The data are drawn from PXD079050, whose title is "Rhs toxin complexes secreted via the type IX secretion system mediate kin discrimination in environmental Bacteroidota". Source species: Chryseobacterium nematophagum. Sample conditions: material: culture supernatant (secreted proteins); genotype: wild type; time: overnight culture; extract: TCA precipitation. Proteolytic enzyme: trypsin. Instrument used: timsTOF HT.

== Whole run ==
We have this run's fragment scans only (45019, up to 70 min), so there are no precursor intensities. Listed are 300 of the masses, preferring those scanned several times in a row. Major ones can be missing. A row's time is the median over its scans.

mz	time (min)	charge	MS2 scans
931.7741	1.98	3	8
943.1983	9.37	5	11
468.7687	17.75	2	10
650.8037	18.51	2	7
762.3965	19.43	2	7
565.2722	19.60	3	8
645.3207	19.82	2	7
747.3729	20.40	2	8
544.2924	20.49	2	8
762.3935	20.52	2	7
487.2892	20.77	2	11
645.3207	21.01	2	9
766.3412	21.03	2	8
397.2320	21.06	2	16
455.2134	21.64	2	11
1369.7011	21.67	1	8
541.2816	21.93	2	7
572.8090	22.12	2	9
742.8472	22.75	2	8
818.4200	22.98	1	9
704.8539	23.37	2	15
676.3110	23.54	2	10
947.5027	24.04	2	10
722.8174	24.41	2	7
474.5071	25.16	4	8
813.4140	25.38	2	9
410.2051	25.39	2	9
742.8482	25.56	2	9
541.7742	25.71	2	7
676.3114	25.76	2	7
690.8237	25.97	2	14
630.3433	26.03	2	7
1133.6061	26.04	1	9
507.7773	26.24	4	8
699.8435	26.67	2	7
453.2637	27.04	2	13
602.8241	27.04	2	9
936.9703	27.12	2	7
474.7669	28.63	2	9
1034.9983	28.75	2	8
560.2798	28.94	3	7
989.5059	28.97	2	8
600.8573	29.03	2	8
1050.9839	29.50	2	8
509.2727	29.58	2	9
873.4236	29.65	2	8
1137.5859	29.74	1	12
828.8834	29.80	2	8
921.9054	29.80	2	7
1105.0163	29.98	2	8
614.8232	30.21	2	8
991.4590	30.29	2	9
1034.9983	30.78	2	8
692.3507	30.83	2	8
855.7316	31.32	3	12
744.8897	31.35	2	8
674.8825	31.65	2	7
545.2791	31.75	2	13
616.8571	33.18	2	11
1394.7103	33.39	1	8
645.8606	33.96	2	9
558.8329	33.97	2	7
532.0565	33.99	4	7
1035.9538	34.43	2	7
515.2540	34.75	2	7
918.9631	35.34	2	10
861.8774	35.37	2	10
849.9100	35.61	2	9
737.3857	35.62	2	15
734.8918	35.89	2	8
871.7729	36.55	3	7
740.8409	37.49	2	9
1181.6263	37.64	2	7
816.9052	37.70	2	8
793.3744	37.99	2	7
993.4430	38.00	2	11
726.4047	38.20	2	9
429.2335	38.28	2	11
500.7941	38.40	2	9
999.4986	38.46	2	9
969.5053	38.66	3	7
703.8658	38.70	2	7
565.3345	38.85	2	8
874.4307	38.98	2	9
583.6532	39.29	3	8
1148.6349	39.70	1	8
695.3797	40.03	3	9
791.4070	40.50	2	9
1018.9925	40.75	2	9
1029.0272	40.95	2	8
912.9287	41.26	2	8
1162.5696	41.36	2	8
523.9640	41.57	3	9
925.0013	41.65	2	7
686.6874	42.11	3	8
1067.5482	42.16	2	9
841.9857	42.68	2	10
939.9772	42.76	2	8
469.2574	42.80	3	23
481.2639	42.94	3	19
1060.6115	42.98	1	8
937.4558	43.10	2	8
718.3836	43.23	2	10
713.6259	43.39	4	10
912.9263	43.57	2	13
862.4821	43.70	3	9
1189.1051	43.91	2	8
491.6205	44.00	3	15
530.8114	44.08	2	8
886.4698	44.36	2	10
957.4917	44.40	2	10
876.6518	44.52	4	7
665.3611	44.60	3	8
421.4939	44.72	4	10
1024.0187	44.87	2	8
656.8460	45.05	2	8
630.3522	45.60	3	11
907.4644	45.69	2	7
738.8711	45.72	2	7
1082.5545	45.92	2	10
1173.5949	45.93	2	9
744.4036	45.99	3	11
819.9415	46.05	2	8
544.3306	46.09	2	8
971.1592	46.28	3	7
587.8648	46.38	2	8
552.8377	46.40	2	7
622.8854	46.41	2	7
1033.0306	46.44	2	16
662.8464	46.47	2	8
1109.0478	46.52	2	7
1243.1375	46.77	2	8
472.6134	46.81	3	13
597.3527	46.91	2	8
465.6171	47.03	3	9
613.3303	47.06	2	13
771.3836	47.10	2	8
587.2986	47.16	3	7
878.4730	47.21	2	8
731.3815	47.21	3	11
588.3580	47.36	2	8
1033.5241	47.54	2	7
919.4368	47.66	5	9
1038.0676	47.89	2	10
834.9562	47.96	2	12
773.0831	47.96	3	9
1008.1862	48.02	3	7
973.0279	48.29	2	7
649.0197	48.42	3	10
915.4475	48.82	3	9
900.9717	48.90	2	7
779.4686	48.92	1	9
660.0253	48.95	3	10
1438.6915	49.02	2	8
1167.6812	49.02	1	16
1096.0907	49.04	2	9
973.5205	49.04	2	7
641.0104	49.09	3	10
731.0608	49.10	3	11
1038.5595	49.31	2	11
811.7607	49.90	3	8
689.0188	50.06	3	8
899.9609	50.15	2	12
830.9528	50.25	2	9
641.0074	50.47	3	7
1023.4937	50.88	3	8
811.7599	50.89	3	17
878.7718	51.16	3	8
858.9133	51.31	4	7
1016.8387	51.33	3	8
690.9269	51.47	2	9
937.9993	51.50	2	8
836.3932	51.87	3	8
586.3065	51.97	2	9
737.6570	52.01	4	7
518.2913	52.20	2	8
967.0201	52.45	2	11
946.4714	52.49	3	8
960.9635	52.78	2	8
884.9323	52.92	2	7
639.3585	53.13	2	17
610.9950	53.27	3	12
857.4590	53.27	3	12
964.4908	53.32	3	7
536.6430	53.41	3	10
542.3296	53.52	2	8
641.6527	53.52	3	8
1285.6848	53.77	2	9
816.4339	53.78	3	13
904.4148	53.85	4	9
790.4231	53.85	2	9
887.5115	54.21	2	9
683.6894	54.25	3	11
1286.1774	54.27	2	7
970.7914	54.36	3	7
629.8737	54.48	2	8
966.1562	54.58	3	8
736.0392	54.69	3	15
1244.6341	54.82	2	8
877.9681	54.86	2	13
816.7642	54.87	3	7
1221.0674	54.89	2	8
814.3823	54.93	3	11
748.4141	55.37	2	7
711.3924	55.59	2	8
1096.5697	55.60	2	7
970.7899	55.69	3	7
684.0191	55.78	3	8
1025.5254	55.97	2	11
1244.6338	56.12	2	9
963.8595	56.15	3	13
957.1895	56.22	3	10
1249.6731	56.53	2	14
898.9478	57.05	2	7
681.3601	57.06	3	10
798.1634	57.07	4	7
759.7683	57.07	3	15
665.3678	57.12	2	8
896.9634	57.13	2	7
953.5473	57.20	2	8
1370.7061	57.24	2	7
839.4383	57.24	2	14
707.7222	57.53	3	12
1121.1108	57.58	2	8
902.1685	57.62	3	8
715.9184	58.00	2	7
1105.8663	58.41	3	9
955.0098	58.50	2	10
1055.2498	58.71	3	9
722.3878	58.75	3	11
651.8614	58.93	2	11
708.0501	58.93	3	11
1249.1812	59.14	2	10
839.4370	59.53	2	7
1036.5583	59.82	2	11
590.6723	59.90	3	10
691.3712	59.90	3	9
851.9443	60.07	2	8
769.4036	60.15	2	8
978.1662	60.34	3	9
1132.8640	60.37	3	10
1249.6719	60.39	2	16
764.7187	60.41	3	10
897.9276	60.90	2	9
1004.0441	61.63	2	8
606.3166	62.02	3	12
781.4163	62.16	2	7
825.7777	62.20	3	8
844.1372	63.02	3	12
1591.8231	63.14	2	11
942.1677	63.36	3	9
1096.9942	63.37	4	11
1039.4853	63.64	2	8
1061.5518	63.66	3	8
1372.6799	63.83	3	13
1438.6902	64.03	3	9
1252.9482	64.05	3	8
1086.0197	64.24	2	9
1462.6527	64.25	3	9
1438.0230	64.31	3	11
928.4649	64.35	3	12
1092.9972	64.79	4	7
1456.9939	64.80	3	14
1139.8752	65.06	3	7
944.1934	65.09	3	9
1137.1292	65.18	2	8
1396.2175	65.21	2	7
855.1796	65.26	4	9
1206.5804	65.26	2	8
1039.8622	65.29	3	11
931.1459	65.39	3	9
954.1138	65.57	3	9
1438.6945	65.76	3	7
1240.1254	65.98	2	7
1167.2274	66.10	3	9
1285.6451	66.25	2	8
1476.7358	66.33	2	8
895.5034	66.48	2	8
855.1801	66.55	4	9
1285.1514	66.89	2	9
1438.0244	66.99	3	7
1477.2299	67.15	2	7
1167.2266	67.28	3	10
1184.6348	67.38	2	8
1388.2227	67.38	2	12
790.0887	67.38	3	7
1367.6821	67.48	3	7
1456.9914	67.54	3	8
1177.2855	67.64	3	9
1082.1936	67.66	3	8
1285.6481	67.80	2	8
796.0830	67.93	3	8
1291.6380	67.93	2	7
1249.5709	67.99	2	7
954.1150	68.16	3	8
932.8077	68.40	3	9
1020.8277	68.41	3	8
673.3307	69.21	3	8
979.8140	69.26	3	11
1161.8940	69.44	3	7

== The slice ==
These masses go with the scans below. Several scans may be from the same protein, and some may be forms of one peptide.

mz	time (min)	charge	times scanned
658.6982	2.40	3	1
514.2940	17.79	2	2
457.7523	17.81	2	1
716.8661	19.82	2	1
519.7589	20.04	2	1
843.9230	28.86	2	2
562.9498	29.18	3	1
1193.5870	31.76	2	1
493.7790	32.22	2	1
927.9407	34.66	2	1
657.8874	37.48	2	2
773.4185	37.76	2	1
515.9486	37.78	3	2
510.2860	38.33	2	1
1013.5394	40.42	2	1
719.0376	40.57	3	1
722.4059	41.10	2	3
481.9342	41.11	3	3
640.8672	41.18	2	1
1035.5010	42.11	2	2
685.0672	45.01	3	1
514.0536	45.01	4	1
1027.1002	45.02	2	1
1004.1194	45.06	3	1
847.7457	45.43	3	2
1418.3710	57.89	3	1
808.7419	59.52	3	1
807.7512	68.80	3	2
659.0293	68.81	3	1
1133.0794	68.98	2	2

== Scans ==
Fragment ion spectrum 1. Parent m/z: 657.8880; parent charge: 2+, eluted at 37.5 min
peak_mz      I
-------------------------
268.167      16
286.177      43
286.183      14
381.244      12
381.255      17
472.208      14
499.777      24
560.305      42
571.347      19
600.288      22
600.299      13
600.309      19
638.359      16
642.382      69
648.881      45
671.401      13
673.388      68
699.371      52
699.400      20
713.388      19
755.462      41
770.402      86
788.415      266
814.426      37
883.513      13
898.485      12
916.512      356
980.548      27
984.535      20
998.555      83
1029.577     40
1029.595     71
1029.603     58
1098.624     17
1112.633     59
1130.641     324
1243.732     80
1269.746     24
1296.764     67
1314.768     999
Fragment ions: 560.305: y5; 673.388: y6 +L; 788.415: y7 +D; 916.512: y8 +K; 1029.595: y9 +I; 1130.641: y10 +T; 1243.732: y11 +L; 286.177: b3 +ALT; 642.382: b6 +IKD; 755.462: b7 +L; 998.555: b9 +QD; 499.777: b9++; 770.402: y7-H2O; 1112.633: y10-H2O; 268.167: b3-H2O; 381.255: b4-H2O; 980.548: b9-H2O; 648.881: p-H2O++; 1314.768: p
Suggested sequence: ALTIKDLQDVAK, high, 99%
Protein: Insulinase family protein (D1632_06190, A0A3M7L9I9)

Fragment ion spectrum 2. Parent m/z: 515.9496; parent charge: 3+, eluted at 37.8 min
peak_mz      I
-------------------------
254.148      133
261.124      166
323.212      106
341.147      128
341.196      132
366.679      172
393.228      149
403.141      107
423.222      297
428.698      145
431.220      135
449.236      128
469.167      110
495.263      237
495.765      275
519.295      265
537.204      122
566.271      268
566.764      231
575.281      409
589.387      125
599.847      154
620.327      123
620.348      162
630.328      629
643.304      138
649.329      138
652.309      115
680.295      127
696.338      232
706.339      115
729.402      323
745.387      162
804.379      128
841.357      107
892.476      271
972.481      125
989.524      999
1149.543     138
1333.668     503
Fragment ions: 630.328: y5; 729.402: y6 +V; 892.476: y7 +Y; 989.524: y8 +P; 495.263: y8++; 1149.543: y9 +C[Carbamidomethyl]; 575.281: y9++; 1333.668: y11 +AL; 972.481: y8-NH3; 566.764: y9-NH3++; 261.124: int(PY); 495.765: y8++ iso1
Suggested sequence: IVALC[Carbamidomethyl]PYVHAQFK, high, 99%
Protein: N-acetyltransferase (D1632_08370, A0A3M7LC34)

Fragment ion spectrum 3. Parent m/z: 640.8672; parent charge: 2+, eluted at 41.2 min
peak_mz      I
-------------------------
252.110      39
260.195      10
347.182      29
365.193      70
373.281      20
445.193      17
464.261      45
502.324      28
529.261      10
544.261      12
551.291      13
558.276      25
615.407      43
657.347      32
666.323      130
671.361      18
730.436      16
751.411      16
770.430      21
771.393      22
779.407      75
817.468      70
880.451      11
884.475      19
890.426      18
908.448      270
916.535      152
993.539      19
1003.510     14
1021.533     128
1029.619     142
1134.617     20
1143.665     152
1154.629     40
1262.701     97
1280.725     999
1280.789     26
Fragment ions: 260.195: y2 +IK; 373.281: y3 +L; 502.324: y4 +E; 615.407: y5 +I; 730.436: y6 +D; 817.468: y7 +S; 916.535: y8 +V; 1029.619: y9 +I; 1143.665: y10 +N; 252.110: b2 +HN; 365.193: b3 +I; 464.261: b4 +V; 551.291: b5 +S; 666.323: b6 +D; 779.407: b7 +I; 908.448: b8 +E; 1021.533: b9 +L; 1134.617: b10 +I; 347.182: b3-H2O; 751.411: a7; 880.451: a8; 993.539: a9; 1280.725: p; 445.193: int(SDIE)
Suggested sequence: HNIVSDIELIK, high, 99%
Protein: NAD(P)-dependent alcohol dehydrogenase (D1632_17115, A0A3M7L7U6)

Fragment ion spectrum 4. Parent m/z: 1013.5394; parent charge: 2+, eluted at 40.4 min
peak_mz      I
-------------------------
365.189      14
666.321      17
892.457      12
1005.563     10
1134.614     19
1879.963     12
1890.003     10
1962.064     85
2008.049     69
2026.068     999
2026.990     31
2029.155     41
Against scan 3, the neutral mass is about 745.34 Da heavier. Recurring here: scan 3's b3, b6 and b10.
Fragment ions: 892.457: y7; 365.189: b3 +HNI; 666.321: b6 +VSD; 1134.614: b10; 1879.963: b16; 2026.068: p
Suggested sequence: HNIVSDIELIKM[Oxidation]QDINK, fairly high, 90%
Protein: NAD(P)-dependent alcohol dehydrogenase (D1632_17115, A0A3M7L7U6)

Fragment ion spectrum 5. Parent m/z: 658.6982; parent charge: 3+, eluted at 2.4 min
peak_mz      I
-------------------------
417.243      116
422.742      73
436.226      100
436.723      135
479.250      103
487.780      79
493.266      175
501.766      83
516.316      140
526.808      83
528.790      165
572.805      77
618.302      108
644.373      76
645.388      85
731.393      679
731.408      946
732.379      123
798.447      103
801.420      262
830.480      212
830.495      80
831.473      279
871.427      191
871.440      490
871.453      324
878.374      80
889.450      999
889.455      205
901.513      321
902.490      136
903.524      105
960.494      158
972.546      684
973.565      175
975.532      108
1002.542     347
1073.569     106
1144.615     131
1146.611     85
Fragment ions: 417.243: y3 +ELR; 516.316: y4 +V; 644.373: y5 +Q; 731.408: y6 +S; 830.480: y7 +V; 901.513: y8 +A; 972.546: y9 +A; 618.302: b6; 731.393: b7 +L; 889.455: b9 +AS; 1002.542: b10 +I; 1073.569: b11 +A; 1144.615: b12 +A; 572.805: b12++; 798.447: y16-H2O++; 871.440: b9-H2O; 436.226: b9-H2O++; 436.723: b9-NH3++; 493.266: b10-NH3++
Suggested sequence: GFRGEALASIAAVSQVELR, high, 99%
Protein: DNA mismatch repair protein MutL (mutL, A0A3M7TCA0)

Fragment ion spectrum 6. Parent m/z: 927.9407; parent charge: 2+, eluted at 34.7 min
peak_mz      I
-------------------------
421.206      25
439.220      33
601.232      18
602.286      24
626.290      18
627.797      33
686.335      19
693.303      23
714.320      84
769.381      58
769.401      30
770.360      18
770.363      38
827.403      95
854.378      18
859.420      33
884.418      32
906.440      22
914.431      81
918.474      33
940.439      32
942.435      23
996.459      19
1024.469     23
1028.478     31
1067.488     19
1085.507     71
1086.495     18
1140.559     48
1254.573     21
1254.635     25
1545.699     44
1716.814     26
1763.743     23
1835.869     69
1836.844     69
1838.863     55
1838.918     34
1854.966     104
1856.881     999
Fragment ions: -
Suggested sequence: no reliable match
Some peaks fit a peptide that may have been co-isolated: HEGYNILSGNPAYKYK [z=2] - 601.232: b5; 714.320: b6; 827.403: b7; 914.431: b8; 1085.507: b10

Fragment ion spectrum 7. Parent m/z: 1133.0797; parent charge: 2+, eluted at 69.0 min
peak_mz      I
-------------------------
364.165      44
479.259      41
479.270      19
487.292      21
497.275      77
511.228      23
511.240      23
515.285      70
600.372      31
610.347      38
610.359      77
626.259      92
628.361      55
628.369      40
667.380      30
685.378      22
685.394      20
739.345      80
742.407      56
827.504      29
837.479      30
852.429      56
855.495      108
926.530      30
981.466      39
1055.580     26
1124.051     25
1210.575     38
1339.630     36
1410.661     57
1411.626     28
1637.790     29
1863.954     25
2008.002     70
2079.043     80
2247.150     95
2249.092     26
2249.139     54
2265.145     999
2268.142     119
Fragment ions: 364.165: y3 +C[Carbamidomethyl]GK; 511.228: y4 +F; 626.259: y5 +D; 739.345: y6 +L; 852.429: y7 +L; 981.466: y8 +E; 1210.575: y10 +TQ; 1339.630: y11 +E; 1410.661: y12 +A; 1637.790: y15 +GGI; 1863.954: y17 +LI; 2008.002: y19 +GS; 2079.043: y20 +A; 515.285: b6; 628.369: b7 +I; 685.394: b8 +G; 742.407: b9 +G; 855.495: b10 +I; 926.530: b11 +A; 1055.580: b12 +E; 497.275: b6-H2O; 610.359: b7-H2O; 667.380: b8-H2O; 837.479: b10-H2O; 600.372: a7; 827.504: a10; 2265.145: p
Suggested sequence: SVAGSLIGGIAETQELLDFC[Carbamidomethyl]GK, high, 99%
Protein: NAD(P)-dependent alcohol dehydrogenase (D1632_17115, A0A3M7L7U6)

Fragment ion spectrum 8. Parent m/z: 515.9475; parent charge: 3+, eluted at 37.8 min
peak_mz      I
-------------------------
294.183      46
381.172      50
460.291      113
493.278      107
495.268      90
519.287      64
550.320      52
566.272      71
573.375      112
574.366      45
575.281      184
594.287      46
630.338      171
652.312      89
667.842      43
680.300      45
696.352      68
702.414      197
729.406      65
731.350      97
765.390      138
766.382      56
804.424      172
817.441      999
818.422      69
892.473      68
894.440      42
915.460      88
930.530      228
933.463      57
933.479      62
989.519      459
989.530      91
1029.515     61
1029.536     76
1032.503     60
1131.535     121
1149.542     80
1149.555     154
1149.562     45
The same precursor as scan 2 and at about the same time. The peaks in common include that scan's y5, y6, y7, y8, y8++, y9 and y9++.
Fragment ions: 294.183: y2 +FK; 493.278: y4 +AQ; 630.338: y5 +H; 729.406: y6 +V; 892.473: y7 +Y; 989.519: y8 +P; 495.268: y8++; 1149.555: y9 +C[Carbamidomethyl]; 575.281: y9++; 817.441: b7; 696.352: int(PYVHAQ)
Suggested sequence: IVALC[Carbamidomethyl]PYVHAQFK, high, 99%
Protein: N-acetyltransferase (D1632_08370, A0A3M7LC34)
Further peaks fit a co-eluting peptide: VLDELTLAR [z=2] - 460.291: y4; 573.375: y5; 702.414: y6; 930.530: y8

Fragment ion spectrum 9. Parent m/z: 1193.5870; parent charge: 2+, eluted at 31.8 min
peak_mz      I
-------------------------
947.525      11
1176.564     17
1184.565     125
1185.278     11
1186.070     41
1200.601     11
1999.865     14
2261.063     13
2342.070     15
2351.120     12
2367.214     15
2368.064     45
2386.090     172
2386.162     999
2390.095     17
Fragment ions: 947.525: b9; 1184.565: p-H2O++; 2386.162: p
Suggested sequence: QLGADHVIISTDDSQMEDVKGK, low, 60%; alternatively something unlisted, low, 40%
Protein: NAD(P)-dependent alcohol dehydrogenase (D1632_17115, A0A3M7L7U6), if the peptide is right

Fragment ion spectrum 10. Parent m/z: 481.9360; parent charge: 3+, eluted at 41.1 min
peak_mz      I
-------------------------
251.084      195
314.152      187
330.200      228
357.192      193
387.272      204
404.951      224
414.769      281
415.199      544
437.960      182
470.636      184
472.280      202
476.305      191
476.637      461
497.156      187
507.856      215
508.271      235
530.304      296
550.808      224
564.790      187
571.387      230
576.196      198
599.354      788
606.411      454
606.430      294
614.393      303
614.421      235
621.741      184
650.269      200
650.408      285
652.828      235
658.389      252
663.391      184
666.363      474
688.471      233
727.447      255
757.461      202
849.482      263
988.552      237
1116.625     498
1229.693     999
Fragment ions: 387.272: y3 +VIR; 599.354: y5 +PD; 727.447: y6 +K; 988.552: y8 +NF; 1116.625: y9 +Q; 1229.693: y10 +L
Suggested sequence: DVLQNFKPDVIR, high, 99%
Protein: Insulinase family protein (D1632_06190, A0A3M7L9I9)

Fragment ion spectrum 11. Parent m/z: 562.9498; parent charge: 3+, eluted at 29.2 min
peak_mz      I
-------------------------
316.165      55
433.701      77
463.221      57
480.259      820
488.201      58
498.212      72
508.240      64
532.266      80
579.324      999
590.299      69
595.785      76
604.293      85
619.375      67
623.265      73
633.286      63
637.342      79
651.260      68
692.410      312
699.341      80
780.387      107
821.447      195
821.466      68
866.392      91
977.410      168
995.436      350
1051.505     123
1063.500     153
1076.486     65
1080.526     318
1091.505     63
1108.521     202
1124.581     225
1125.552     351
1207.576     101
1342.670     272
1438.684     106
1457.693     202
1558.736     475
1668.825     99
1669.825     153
Fragment ions: 480.259: y4; 579.324: y5 +V; 692.410: y6 +I; 821.447: y7 +E; 1051.505: y9 +DD; 590.299: y10++ +K; 1342.670: y11 +Y; 1457.693: y12 +D; 1558.736: y13 +T; 508.240: b4; 866.392: b7 +KDD; 433.701: b7++; 995.436: b8 +E; 498.212: b8++; 1108.521: b9 +I; 1207.576: b10 +V; 604.293: b10++; 316.165: y3-NH3; 463.221: y4-NH3; 977.410: b8-H2O; 1091.505: b9-NH3; 595.785: b10-NH3++; 1080.526: a9; 488.201: int(KDDE)
Suggested sequence: KTDYKDDEIVFSAR, high, 99%
Protein: Insulinase family protein (D1632_06190, A0A3M7L9I9)

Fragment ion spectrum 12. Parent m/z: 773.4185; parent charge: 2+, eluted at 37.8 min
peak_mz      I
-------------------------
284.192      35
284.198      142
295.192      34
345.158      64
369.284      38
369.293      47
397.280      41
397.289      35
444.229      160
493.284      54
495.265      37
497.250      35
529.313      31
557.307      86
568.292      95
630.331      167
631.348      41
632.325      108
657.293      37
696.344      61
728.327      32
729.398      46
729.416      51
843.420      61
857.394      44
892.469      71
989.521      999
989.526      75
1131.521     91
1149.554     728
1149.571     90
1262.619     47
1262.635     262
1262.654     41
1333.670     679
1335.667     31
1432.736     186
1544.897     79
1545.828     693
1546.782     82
The same neutral mass as scan 8, at another charge and at about the same time. The peaks in common include scan 8's y4, y5, y6, y7, y8, y8++ and y9.
Fragment ions: 493.284: y4; 630.331: y5 +H; 729.398: y6 +V; 892.469: y7 +Y; 989.521: y8 +P; 495.265: y8++; 1149.554: y9 +C[Carbamidomethyl]; 1262.635: y10 +L; 1333.670: y11 +A; 1432.736: y12 +V; 284.198: b3 +IVA; 397.280: b4 +L; 557.307: b5 +C[Carbamidomethyl]; 369.284: a4; 529.313: a5; 1545.828: p; 345.158: int(ALC[Carbamidomethyl]); 444.229: int(VALC[Carbamidomethyl]); 497.250: int(PYVH); 568.292: int(PYVHA); 696.344: int(PYVHAQ)
Suggested sequence: IVALC[Carbamidomethyl]PYVHAQFK, high, 99%
Protein: N-acetyltransferase (D1632_08370, A0A3M7LC34)

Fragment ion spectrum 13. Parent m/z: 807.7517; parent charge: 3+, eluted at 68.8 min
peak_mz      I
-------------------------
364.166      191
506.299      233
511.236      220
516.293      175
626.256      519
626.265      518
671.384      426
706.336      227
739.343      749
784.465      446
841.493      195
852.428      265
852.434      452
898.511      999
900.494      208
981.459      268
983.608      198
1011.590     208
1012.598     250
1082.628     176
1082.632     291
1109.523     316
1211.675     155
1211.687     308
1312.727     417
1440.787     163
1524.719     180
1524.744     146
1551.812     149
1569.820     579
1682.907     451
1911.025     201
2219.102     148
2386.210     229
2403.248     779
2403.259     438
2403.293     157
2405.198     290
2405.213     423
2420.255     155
Against scan 7, this peptide measures about 156.09 Da heavier. Shared peaks include that scan's y3, y4, y5, y6, y7 and y8. Moved by the same mass: scan 7's b6 to 671.384 (b7 here), b7 to 784.465 (b8 here), b8 to 841.493 (b9 here), b9 to 898.511 (b10 here), b10 to 1011.590 (b11 here).
Fragment ions: 364.166: y3 +C[Carbamidomethyl]GK; 511.236: y4 +F; 626.256: y5 +D; 739.343: y6 +L; 852.428: y7 +L; 981.459: y8 +E; 1109.523: y9 +Q; 671.384: b7; 784.465: b8 +I; 841.493: b9 +G; 898.511: b10 +G; 1011.590: b11 +I; 506.299: b11++; 1082.632: b12 +A; 1211.675: b13 +E; 1312.727: b14 +T; 1440.787: b15 +Q; 1569.820: b16 +E; 1682.907: b17 +L; 1911.025: b19 +LD; 1551.812: b16-H2O; 1012.598: b11 iso1
Suggested sequence: RSVAGSLIGGIAETQELLDFC[Carbamidomethyl]GK, high, 99%
Protein: NAD(P)-dependent alcohol dehydrogenase (D1632_17115, A0A3M7L7U6)

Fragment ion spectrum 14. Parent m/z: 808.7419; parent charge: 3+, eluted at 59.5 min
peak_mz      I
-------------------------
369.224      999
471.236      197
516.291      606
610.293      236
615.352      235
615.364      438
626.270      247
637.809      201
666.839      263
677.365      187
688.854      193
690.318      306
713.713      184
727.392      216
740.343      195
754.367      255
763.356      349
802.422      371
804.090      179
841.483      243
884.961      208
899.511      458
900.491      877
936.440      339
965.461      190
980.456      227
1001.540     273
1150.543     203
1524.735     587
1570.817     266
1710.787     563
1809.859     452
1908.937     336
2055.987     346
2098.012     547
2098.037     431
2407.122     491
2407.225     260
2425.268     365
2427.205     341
Fragment ions: -
Suggested sequence: unidentified

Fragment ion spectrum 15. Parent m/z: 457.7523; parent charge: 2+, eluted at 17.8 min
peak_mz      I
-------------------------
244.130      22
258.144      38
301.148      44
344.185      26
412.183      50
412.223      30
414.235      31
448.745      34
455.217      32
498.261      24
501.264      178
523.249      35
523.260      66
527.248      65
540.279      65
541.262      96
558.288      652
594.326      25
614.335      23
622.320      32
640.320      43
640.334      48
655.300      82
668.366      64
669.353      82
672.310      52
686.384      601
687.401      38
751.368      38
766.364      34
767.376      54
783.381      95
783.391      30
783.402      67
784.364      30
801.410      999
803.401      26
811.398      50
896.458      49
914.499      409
Fragment ions: 501.264: y4; 558.288: y5 +G; 686.384: y6 +K; 801.410: y7 +D; 414.235: b4; 640.334: b6 +PE; 258.144: y2-NH3; 540.279: y5-H2O; 541.262: y5-NH3; 668.366: y6-H2O; 669.353: y6-NH3; 783.402: y7-H2O; 622.320: b6-H2O; 751.368: b7-NH3; 448.745: p-H2O++; 914.499: p; 244.130: int(DK); 301.148: int(DKG); 412.183: int(GPEQ)
Suggested sequence: IDKGPEQK, high, 99%
Protein: Insulinase family protein (D1632_06190, A0A3M7L9I9)

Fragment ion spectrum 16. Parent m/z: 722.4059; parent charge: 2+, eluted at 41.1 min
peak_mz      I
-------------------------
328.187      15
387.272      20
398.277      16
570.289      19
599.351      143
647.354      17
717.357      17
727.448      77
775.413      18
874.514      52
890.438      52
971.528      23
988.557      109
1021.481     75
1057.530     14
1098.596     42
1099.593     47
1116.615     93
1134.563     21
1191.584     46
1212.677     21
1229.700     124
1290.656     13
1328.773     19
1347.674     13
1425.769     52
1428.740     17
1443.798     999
Same neutral mass as scan 10, at another charge and at about the same time. The peaks in common include scan 10's y3, y5, y6, y8, y9 and y10.
Fragment ions: 387.272: y3 +VIR; 599.351: y5 +PD; 727.448: y6 +K; 874.514: y7 +F; 988.557: y8 +N; 1116.615: y9 +Q; 1229.700: y10 +L; 1328.773: y11 +V; 328.187: b3 +DVL; 570.289: b5 +QN; 717.357: b6 +F; 1057.530: b9 +KPD; 971.528: y8-NH3; 1098.596: y9-H2O; 1099.593: y9-NH3; 1212.677: y10-NH3; 1443.798: p
Suggested sequence: DVLQNFKPDVIR, high, 99%
Protein: Insulinase family protein (D1632_06190, A0A3M7L9I9)

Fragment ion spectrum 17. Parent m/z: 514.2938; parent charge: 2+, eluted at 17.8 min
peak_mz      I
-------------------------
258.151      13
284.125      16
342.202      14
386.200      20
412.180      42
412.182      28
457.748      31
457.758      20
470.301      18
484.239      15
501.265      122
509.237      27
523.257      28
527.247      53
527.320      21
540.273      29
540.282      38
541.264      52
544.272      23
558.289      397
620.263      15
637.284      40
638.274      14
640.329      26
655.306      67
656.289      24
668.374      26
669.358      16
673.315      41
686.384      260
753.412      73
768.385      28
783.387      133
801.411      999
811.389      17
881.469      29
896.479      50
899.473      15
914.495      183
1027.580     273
Against scan 15, this peptide measures about 113.08 Da heavier. Recurring here: scan 15's y4, y5, y6 and y7. Moved by the same mass: that scan's b4 to 527.320 (b5 here), b6 to 753.412 (b7 here).
Fragment ions: 501.265: y4; 558.289: y5 +G; 686.384: y6 +K; 801.411: y7 +D; 914.495: y8 +I; 457.748: y8++; 342.202: b3 +LID; 470.301: b4 +K; 527.320: b5 +G; 753.412: b7 +PE; 881.469: b8 +Q; 386.200: y3-H2O; 484.239: y4-NH3; 540.282: y5-H2O; 541.264: y5-NH3; 668.374: y6-H2O; 669.358: y6-NH3; 896.479: y8-H2O; 1027.580: p; 284.125: int(GPE); 412.182: int(GPEQ)
Suggested sequence: LIDKGPEQK, high, 99%
Protein: Insulinase family protein (D1632_06190, A0A3M7L9I9)

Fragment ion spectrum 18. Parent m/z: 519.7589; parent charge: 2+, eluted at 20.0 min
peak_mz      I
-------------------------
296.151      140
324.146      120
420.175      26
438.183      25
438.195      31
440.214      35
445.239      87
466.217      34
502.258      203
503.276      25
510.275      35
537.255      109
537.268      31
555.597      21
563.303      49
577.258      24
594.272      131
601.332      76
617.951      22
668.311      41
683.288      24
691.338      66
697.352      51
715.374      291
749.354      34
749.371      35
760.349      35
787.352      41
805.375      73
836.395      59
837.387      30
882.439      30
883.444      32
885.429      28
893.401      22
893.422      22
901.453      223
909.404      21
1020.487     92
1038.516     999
Fragment ions: 445.239: y4; 502.258: y5 +G; 601.332: y6 +V; 715.374: y7 +N; 901.453: y8 +W; 324.146: b2 +HW; 438.183: b3 +N; 537.255: b4 +V; 594.272: b5 +G; 691.338: b6 +P; 805.375: b7 +N; 697.352: y7-H2O; 883.444: y8-H2O; 420.175: b3-H2O; 577.258: b5-NH3; 787.352: b7-H2O; 438.195: b8-NH3++; 296.151: a2; 1038.516: p
Suggested sequence: HWNVGPNSK, high, 99%
Protein: NAD(P)-dependent alcohol dehydrogenase (D1632_17115, A0A3M7L7U6)

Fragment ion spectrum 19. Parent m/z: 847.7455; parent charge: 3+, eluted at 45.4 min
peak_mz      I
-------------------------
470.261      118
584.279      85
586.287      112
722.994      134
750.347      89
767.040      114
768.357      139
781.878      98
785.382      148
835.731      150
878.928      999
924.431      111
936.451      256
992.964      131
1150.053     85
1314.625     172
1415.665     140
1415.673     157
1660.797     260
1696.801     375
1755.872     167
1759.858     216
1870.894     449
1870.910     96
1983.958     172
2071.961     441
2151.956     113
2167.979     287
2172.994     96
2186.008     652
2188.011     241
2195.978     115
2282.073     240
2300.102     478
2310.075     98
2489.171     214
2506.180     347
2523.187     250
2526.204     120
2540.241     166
Fragment ions: 924.431: y8; 584.279: y11++ +GSV; 1314.625: y12 +F; 1415.673: y13 +T; 781.878: y14++ +F; 878.928: y16++ +PP; 1870.894: y17 +N; 992.964: y18++ +N; 2071.961: y19 +S; 2186.008: y20 +N; 1150.053: y21++ +I; 767.040: y21+++; 470.261: b4; 785.382: b7 +SNN; 2167.979: y20-H2O; 2282.073: y21-NH3; 768.357: b7-NH3
Suggested sequence: ELINSNNPPFTFGSVYHGGTYAR, high, 99%
Protein: Insulinase family protein (D1632_06190, A0A3M7L9I9)

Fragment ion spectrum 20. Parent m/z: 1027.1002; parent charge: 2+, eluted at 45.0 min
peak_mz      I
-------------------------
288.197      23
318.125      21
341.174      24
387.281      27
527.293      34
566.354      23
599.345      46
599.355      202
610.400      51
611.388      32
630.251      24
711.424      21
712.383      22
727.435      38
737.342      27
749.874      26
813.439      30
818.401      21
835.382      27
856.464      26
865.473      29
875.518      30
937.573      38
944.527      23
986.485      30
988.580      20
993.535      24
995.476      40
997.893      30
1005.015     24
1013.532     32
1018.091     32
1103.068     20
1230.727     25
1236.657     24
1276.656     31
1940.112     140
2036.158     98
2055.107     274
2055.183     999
Compared with scan 16, the neutral mass is about 609.39 Da heavier. The peaks in common include scan 16's y5 and y6. Shifted by that mass: scan 16's b3 to 937.573 (b9 here).
Fragment ions: 599.355: y5; 727.435: y6 +K; 865.473: y15++; 1940.112: y17 +PI; 610.400: b6; 937.573: b9 +DVL; 856.464: y15-H2O++; 1018.091: p-H2O++
Suggested sequence: LPIGTKDVLQNFKPDVIR, fairly high, 90%
Protein: Insulinase family protein (D1632_06190, A0A3M7L9I9)

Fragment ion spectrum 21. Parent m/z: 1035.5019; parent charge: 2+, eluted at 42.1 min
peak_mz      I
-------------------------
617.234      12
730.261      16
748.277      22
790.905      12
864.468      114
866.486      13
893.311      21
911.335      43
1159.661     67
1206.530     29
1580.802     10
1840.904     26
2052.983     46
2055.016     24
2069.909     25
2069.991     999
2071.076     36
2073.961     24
Fragment ions: 864.468: y8; 1159.661: y11 +PVV; 1840.904: y17; 617.234: b6; 748.277: b7 +M; 911.335: b8 +Y; 1206.530: b11 +PVV; 1580.802: y15-NH3; 790.905: y15-NH3++; 730.261: b7-H2O; 2069.991: p
Suggested sequence: NDWGGSMYPVVPGHEIVGR, fairly high, 90%
Protein: NAD(P)-dependent alcohol dehydrogenase (D1632_17115, A0A3M7L7U6)

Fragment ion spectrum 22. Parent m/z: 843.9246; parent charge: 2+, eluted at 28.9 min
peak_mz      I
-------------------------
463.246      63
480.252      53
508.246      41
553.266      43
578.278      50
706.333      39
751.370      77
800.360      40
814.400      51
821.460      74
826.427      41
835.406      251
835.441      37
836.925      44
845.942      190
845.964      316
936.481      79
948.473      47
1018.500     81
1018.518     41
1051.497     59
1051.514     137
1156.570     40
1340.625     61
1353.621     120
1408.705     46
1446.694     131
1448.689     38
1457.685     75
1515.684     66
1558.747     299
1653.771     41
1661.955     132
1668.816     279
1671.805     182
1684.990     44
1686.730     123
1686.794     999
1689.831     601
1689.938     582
The same neutral mass as scan 11, at another charge and at about the same time. Shared peaks include scan 11's b4, y4, y7, y9, y12 and y13.
Fragment ions: 480.252: y4; 821.460: y7 +EIV; 936.481: y8 +D; 1051.514: y9 +D; 1457.685: y12 +DYK; 1558.747: y13 +T; 508.246: b4; 751.370: b6 +KD; 835.406: p-NH3++
Suggested sequence: KTDYKDDEIVFSAR, high, 99%
Protein: Insulinase family protein (D1632_06190, A0A3M7L9I9)

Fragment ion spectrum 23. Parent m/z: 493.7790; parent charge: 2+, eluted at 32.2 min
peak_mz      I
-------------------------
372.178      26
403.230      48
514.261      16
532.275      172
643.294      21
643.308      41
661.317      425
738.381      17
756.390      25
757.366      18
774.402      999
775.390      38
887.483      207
Fragment ions: 403.230: y3 +VER; 532.275: y4 +E; 661.317: y5 +E; 774.402: y6 +L; 887.483: y7 +L; 514.261: y4-H2O; 643.308: y5-H2O; 756.390: y6-H2O; 372.178: int(LEE)
Suggested sequence: VLLEEVER, high, 99%
Protein: Insulinase family protein (D1632_06190, A0A3M7L9I9)

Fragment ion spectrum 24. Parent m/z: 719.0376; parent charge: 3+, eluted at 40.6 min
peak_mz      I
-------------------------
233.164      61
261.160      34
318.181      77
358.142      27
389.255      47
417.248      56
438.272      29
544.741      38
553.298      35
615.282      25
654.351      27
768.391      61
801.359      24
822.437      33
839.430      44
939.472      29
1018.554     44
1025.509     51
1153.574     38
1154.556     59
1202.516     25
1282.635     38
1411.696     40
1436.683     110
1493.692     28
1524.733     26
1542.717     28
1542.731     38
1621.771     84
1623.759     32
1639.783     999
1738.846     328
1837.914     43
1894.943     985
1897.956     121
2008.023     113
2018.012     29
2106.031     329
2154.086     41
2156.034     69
Fragment ions: 438.272: y3 +YKK; 553.298: y4 +D; 654.351: y5 +T; 768.391: y6 +N; 839.430: y7 +A; 1025.509: y8 +W; 1154.556: y9 +E; 1282.635: y10 +K; 1411.696: y11 +E; 1542.731: y12 +M; 1639.783: y13 +P; 1738.846: y14 +V; 1837.914: y15 +V; 1894.943: y16 +G; 2008.023: y17 +I; 261.160: b2 +FI; 318.181: b3 +G; 417.248: b4 +V; 1524.733: y12-H2O; 1621.771: y13-H2O; 939.472: y16-NH3++; 233.164: a2; 389.255: a4; 358.142: int(PME); 615.282: int(PMEKE); 801.359: int(PMEKEW)
Suggested sequence: FIGVVPMEKEWANTDYKK, high, 99%
Protein: Insulinase family protein (D1632_06190, A0A3M7L9I9)

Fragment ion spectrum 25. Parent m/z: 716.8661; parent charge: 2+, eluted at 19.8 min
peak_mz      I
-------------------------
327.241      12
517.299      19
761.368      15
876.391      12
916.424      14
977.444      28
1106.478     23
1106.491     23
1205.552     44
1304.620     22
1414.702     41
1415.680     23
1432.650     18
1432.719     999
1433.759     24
Fragment ions: 517.299: y4; 761.368: y6 +ED; 876.391: y7 +D; 977.444: y8 +T; 1106.491: y9 +E; 1205.552: y10 +V; 1304.620: y11 +V; 327.241: b3 +KVV; 916.424: b8; 1432.719: p
Suggested sequence: KVVETDEDIQEK, fairly high, 90%
Protein: Leucine--tRNA ligase (leuS, A0A3M7TJ54)

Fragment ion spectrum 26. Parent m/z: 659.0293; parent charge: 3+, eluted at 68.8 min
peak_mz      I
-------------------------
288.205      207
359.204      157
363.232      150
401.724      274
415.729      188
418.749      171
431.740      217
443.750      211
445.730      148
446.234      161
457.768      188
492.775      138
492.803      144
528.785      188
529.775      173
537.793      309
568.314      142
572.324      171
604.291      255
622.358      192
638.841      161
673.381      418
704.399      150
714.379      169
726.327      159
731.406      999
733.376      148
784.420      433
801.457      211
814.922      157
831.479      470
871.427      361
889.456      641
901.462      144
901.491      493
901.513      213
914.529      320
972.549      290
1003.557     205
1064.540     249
Fragment ions: 288.205: y2 +LR; 731.406: y6; 901.513: y8 +AV; 972.549: y9 +A; 622.358: y12++ +ASI; 889.456: b9; 714.379: y6-NH3; 784.420: b8-H2O; 492.775: b10-H2O++; 528.785: b11-NH3++
Suggested sequence: GFRGEALASIAAVSQVELR via the M+1 peak, low, 40%; alternatively something unlisted, low, 60%
Protein: DNA mismatch repair protein MutL (mutL, A0A3M7TCA0), if the peptide is right

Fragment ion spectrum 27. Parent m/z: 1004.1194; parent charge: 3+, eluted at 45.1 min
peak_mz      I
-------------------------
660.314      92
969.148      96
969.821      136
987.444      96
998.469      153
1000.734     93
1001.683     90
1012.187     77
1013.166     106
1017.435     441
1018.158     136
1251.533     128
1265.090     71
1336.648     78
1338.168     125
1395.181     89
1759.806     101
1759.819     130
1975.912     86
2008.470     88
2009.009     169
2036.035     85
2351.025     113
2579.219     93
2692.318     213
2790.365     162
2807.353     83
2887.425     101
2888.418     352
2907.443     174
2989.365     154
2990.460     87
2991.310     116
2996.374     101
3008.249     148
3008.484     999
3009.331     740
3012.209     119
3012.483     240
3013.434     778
Fragment ions: 1017.435: y9; 1251.533: y11 +SF; 2351.025: y20; 660.314: b6; 1759.806: b15; 1975.912: b17-H2O
Suggested sequence: GNM[Oxidation]NKVPYNTYNFSISFPC[Carbamidomethyl]GPENSEK, low, 60%; alternatively something unlisted, low, 40%
Protein: Insulinase family protein (D1632_06190, A0A3M7L9I9), if the peptide is right

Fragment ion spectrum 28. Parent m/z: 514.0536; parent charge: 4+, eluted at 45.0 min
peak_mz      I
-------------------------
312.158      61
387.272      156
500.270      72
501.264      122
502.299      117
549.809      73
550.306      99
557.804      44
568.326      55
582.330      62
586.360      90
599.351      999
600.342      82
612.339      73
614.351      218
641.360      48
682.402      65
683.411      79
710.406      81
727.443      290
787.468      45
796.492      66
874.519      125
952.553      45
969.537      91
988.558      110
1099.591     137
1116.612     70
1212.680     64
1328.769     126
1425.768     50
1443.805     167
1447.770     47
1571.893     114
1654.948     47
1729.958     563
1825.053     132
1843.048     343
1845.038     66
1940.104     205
Same neutral mass as scan 20, at another charge and at about the same time. The peaks in common include that scan's y5, y6 and y17.
Fragment ions: 387.272: y3 +VIR; 502.299: y4 +D; 599.351: y5 +P; 727.443: y6 +K; 874.519: y7 +F; 988.558: y8 +N; 1116.612: y9 +Q; 1328.769: y11 +VL; 1443.805: y12 +D; 1571.893: y13 +K; 1729.958: y15 +GT; 1843.048: y16 +I; 1940.104: y17 +P; 582.330: y5-NH3; 1099.591: y9-NH3; 549.809: y9-H2O++; 550.306: y9-NH3++; 1212.680: y10-NH3; 1425.768: y12-H2O; 1654.948: y14-H2O; 1825.053: y16-H2O; 312.158: int(PDV); 612.339: int(PIGTKD)
Suggested sequence: LPIGTKDVLQNFKPDVIR, high, 99%
Protein: Insulinase family protein (D1632_06190, A0A3M7L9I9)

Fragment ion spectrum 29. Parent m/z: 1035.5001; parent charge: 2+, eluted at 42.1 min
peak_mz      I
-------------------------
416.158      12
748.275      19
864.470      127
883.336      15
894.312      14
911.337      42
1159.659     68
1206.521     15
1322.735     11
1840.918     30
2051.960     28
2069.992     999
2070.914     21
Same precursor as scan 21 and at about the same time. The peaks in common include that scan's b7, b8, b11, y8, y11 and y17.
Fragment ions: 864.470: y8; 1159.659: y11 +PVV; 1322.735: y12 +Y; 1840.918: y17; 416.158: b3 +NDW; 748.275: b7; 911.337: b8 +Y; 1206.521: b11 +PVV; 894.312: b8-NH3; 883.336: a8; 2069.992: p
Suggested sequence: NDWGGSMYPVVPGHEIVGR, fairly high, 90%
Protein: NAD(P)-dependent alcohol dehydrogenase (D1632_17115, A0A3M7L7U6)

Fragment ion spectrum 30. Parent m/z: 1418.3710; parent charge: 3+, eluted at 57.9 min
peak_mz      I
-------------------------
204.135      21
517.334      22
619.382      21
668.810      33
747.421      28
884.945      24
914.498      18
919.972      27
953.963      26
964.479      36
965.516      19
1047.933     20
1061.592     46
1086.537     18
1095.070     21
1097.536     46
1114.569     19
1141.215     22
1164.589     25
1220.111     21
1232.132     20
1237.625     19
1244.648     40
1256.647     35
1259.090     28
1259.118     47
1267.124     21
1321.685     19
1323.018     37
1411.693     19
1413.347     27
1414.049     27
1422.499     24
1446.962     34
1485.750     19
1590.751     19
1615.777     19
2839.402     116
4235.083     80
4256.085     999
Fragment ions: -
Suggested sequence: none found

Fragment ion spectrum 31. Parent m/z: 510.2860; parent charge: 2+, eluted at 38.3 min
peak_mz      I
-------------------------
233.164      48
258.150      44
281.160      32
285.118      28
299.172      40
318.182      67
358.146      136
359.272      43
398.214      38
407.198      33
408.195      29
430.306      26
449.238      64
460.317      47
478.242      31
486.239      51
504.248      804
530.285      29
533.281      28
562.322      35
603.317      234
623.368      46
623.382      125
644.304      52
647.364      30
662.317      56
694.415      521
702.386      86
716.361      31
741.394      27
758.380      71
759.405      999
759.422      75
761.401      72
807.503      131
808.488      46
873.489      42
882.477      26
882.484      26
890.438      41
Against scan 24, this peptide measures about 1135.53 Da lighter. Recurring here: that scan's b3. Shifted by that mass: scan 24's y12 to 407.198 (y3 here), y13 to 504.248 (y4 here), y14 to 603.317 (y5 here), y15 to 702.386 (y6 here), y16 to 759.405 (y7 here).
Fragment ions: 407.198: y3 +MEK; 504.248: y4 +P; 603.317: y5 +V; 702.386: y6 +V; 759.405: y7 +G; 318.182: b3 +FIG; 486.239: y4-H2O; 741.394: y7-H2O; 233.164: a2; 358.146: int(PME)
Suggested sequence: FIGVVPMEK, high, 99%
Protein: Insulinase family protein (D1632_06190, A0A3M7L9I9)

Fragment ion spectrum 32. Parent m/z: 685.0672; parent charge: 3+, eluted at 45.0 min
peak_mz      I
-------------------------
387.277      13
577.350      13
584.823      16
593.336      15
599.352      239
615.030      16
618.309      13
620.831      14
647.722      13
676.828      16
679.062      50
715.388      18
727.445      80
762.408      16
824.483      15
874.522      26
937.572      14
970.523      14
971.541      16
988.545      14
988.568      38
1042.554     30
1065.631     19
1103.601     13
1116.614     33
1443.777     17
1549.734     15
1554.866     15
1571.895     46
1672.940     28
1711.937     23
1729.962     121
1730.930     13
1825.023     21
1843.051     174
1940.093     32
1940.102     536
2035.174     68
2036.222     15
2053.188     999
The same neutral mass as scan 28, in a different charge state and at about the same time. Shared peaks include that scan's y7, y8, y9, y12, y13, y15, y16 and y17.
Fragment ions: 387.277: y3 +VIR; 599.352: y5 +PD; 727.445: y6 +K; 874.522: y7 +F; 988.568: y8 +N; 1116.614: y9 +Q; 1443.777: y12 +DVL; 1571.895: y13 +K; 1672.940: y14 +T; 1729.962: y15 +G; 1843.051: y16 +I; 1940.093: y17 +P; 824.483: b8; 937.572: b9 +L; 1065.631: b10 +Q; 971.541: y8-NH3; 1554.866: y13-NH3; 1711.937: y15-H2O; 1825.023: y16-H2O; 679.062: p-H2O+++; 2053.188: p
Suggested sequence: LPIGTKDVLQNFKPDVIR, high, 99%
Protein: Insulinase family protein (D1632_06190, A0A3M7L9I9)

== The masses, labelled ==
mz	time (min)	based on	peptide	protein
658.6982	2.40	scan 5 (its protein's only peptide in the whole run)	GFRGEALASIAAVSQVELR	mutL (rests on one peptide)
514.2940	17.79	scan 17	LIDKGPEQK	Insulinase family protein (A0A3M7L9I9)
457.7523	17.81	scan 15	IDKGPEQK	Insulinase family protein (A0A3M7L9I9)
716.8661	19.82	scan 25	KVVETDEDIQEK	leuS
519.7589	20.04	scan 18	HWNVGPNSK	NAD(P)-dependent alcohol dehydrogenase (A0A3M7L7U6)
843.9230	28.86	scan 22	KTDYKDDEIVFSAR	Insulinase family protein (A0A3M7L9I9)
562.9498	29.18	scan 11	KTDYKDDEIVFSAR	Insulinase family protein (A0A3M7L9I9)
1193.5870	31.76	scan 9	QLGADHVIISTDDSQMEDVKGK (uncertain)	NAD(P)-dependent alcohol dehydrogenase (A0A3M7L7U6), if the peptide is right
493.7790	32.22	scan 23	VLLEEVER	Insulinase family protein (A0A3M7L9I9)
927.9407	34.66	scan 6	unlabelled	-
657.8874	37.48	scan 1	ALTIKDLQDVAK	Insulinase family protein (A0A3M7L9I9)
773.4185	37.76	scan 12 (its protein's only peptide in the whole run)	IVALC[Carbamidomethyl]PYVHAQFK	N-acetyltransferase (A0A3M7LC34) (rests on one peptide)
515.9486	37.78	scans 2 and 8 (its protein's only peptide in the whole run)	IVALC[Carbamidomethyl]PYVHAQFK	N-acetyltransferase (A0A3M7LC34) (rests on one peptide)
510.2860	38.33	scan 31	FIGVVPMEK	Insulinase family protein (A0A3M7L9I9)
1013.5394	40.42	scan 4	HNIVSDIELIKM[Oxidation]QDINK	NAD(P)-dependent alcohol dehydrogenase (A0A3M7L7U6)
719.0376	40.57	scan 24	FIGVVPMEKEWANTDYKK	Insulinase family protein (A0A3M7L9I9)
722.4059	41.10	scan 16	DVLQNFKPDVIR	Insulinase family protein (A0A3M7L9I9)
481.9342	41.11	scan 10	DVLQNFKPDVIR	Insulinase family protein (A0A3M7L9I9)
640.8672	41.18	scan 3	HNIVSDIELIK	NAD(P)-dependent alcohol dehydrogenase (A0A3M7L7U6)
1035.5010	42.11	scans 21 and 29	NDWGGSMYPVVPGHEIVGR	NAD(P)-dependent alcohol dehydrogenase (A0A3M7L7U6)
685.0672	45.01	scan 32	LPIGTKDVLQNFKPDVIR	Insulinase family protein (A0A3M7L9I9)
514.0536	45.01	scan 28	LPIGTKDVLQNFKPDVIR	Insulinase family protein (A0A3M7L9I9)
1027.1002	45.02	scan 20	LPIGTKDVLQNFKPDVIR	Insulinase family protein (A0A3M7L9I9)
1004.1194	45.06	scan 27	GNM[Oxidation]NKVPYNTYNFSISFPC[Carbamidomethyl]GPENSEK (uncertain)	Insulinase family protein (A0A3M7L9I9), if the peptide is right
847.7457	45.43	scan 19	ELINSNNPPFTFGSVYHGGTYAR	Insulinase family protein (A0A3M7L9I9)
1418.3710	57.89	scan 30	unlabelled	-
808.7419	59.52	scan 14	unlabelled	-
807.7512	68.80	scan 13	RSVAGSLIGGIAETQELLDFC[Carbamidomethyl]GK	NAD(P)-dependent alcohol dehydrogenase (A0A3M7L7U6)
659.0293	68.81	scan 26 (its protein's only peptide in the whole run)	GFRGEALASIAAVSQVELR via the M+1 peak (only a guess)	mutL, if the peptide is right (rests on one peptide)
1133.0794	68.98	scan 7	SVAGSLIGGIAETQELLDFC[Carbamidomethyl]GK	NAD(P)-dependent alcohol dehydrogenase (A0A3M7L7U6)

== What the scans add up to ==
- Scans 1, 10, 11, 15, 16, 17, 19, 20, 22, 23, 24, 28, 31 and 32: 10 peptides of Insulinase family protein (D1632_06190, A0A3M7L9I9). These scans cover residues 190-207, 316-338, 360-367, 533-546, 671-688, 846-854 and 903-914 of its 952 residues. Scan 27 may belong here too.
- Scans 3, 4, 7, 13, 18, 21 and 29: 6 peptides of NAD(P)-dependent alcohol dehydrogenase (D1632_17115, A0A3M7L7U6). These scans cover residues 52-70, 172-180 and 291-330 of its 351 residues. Scan 9 may belong here too.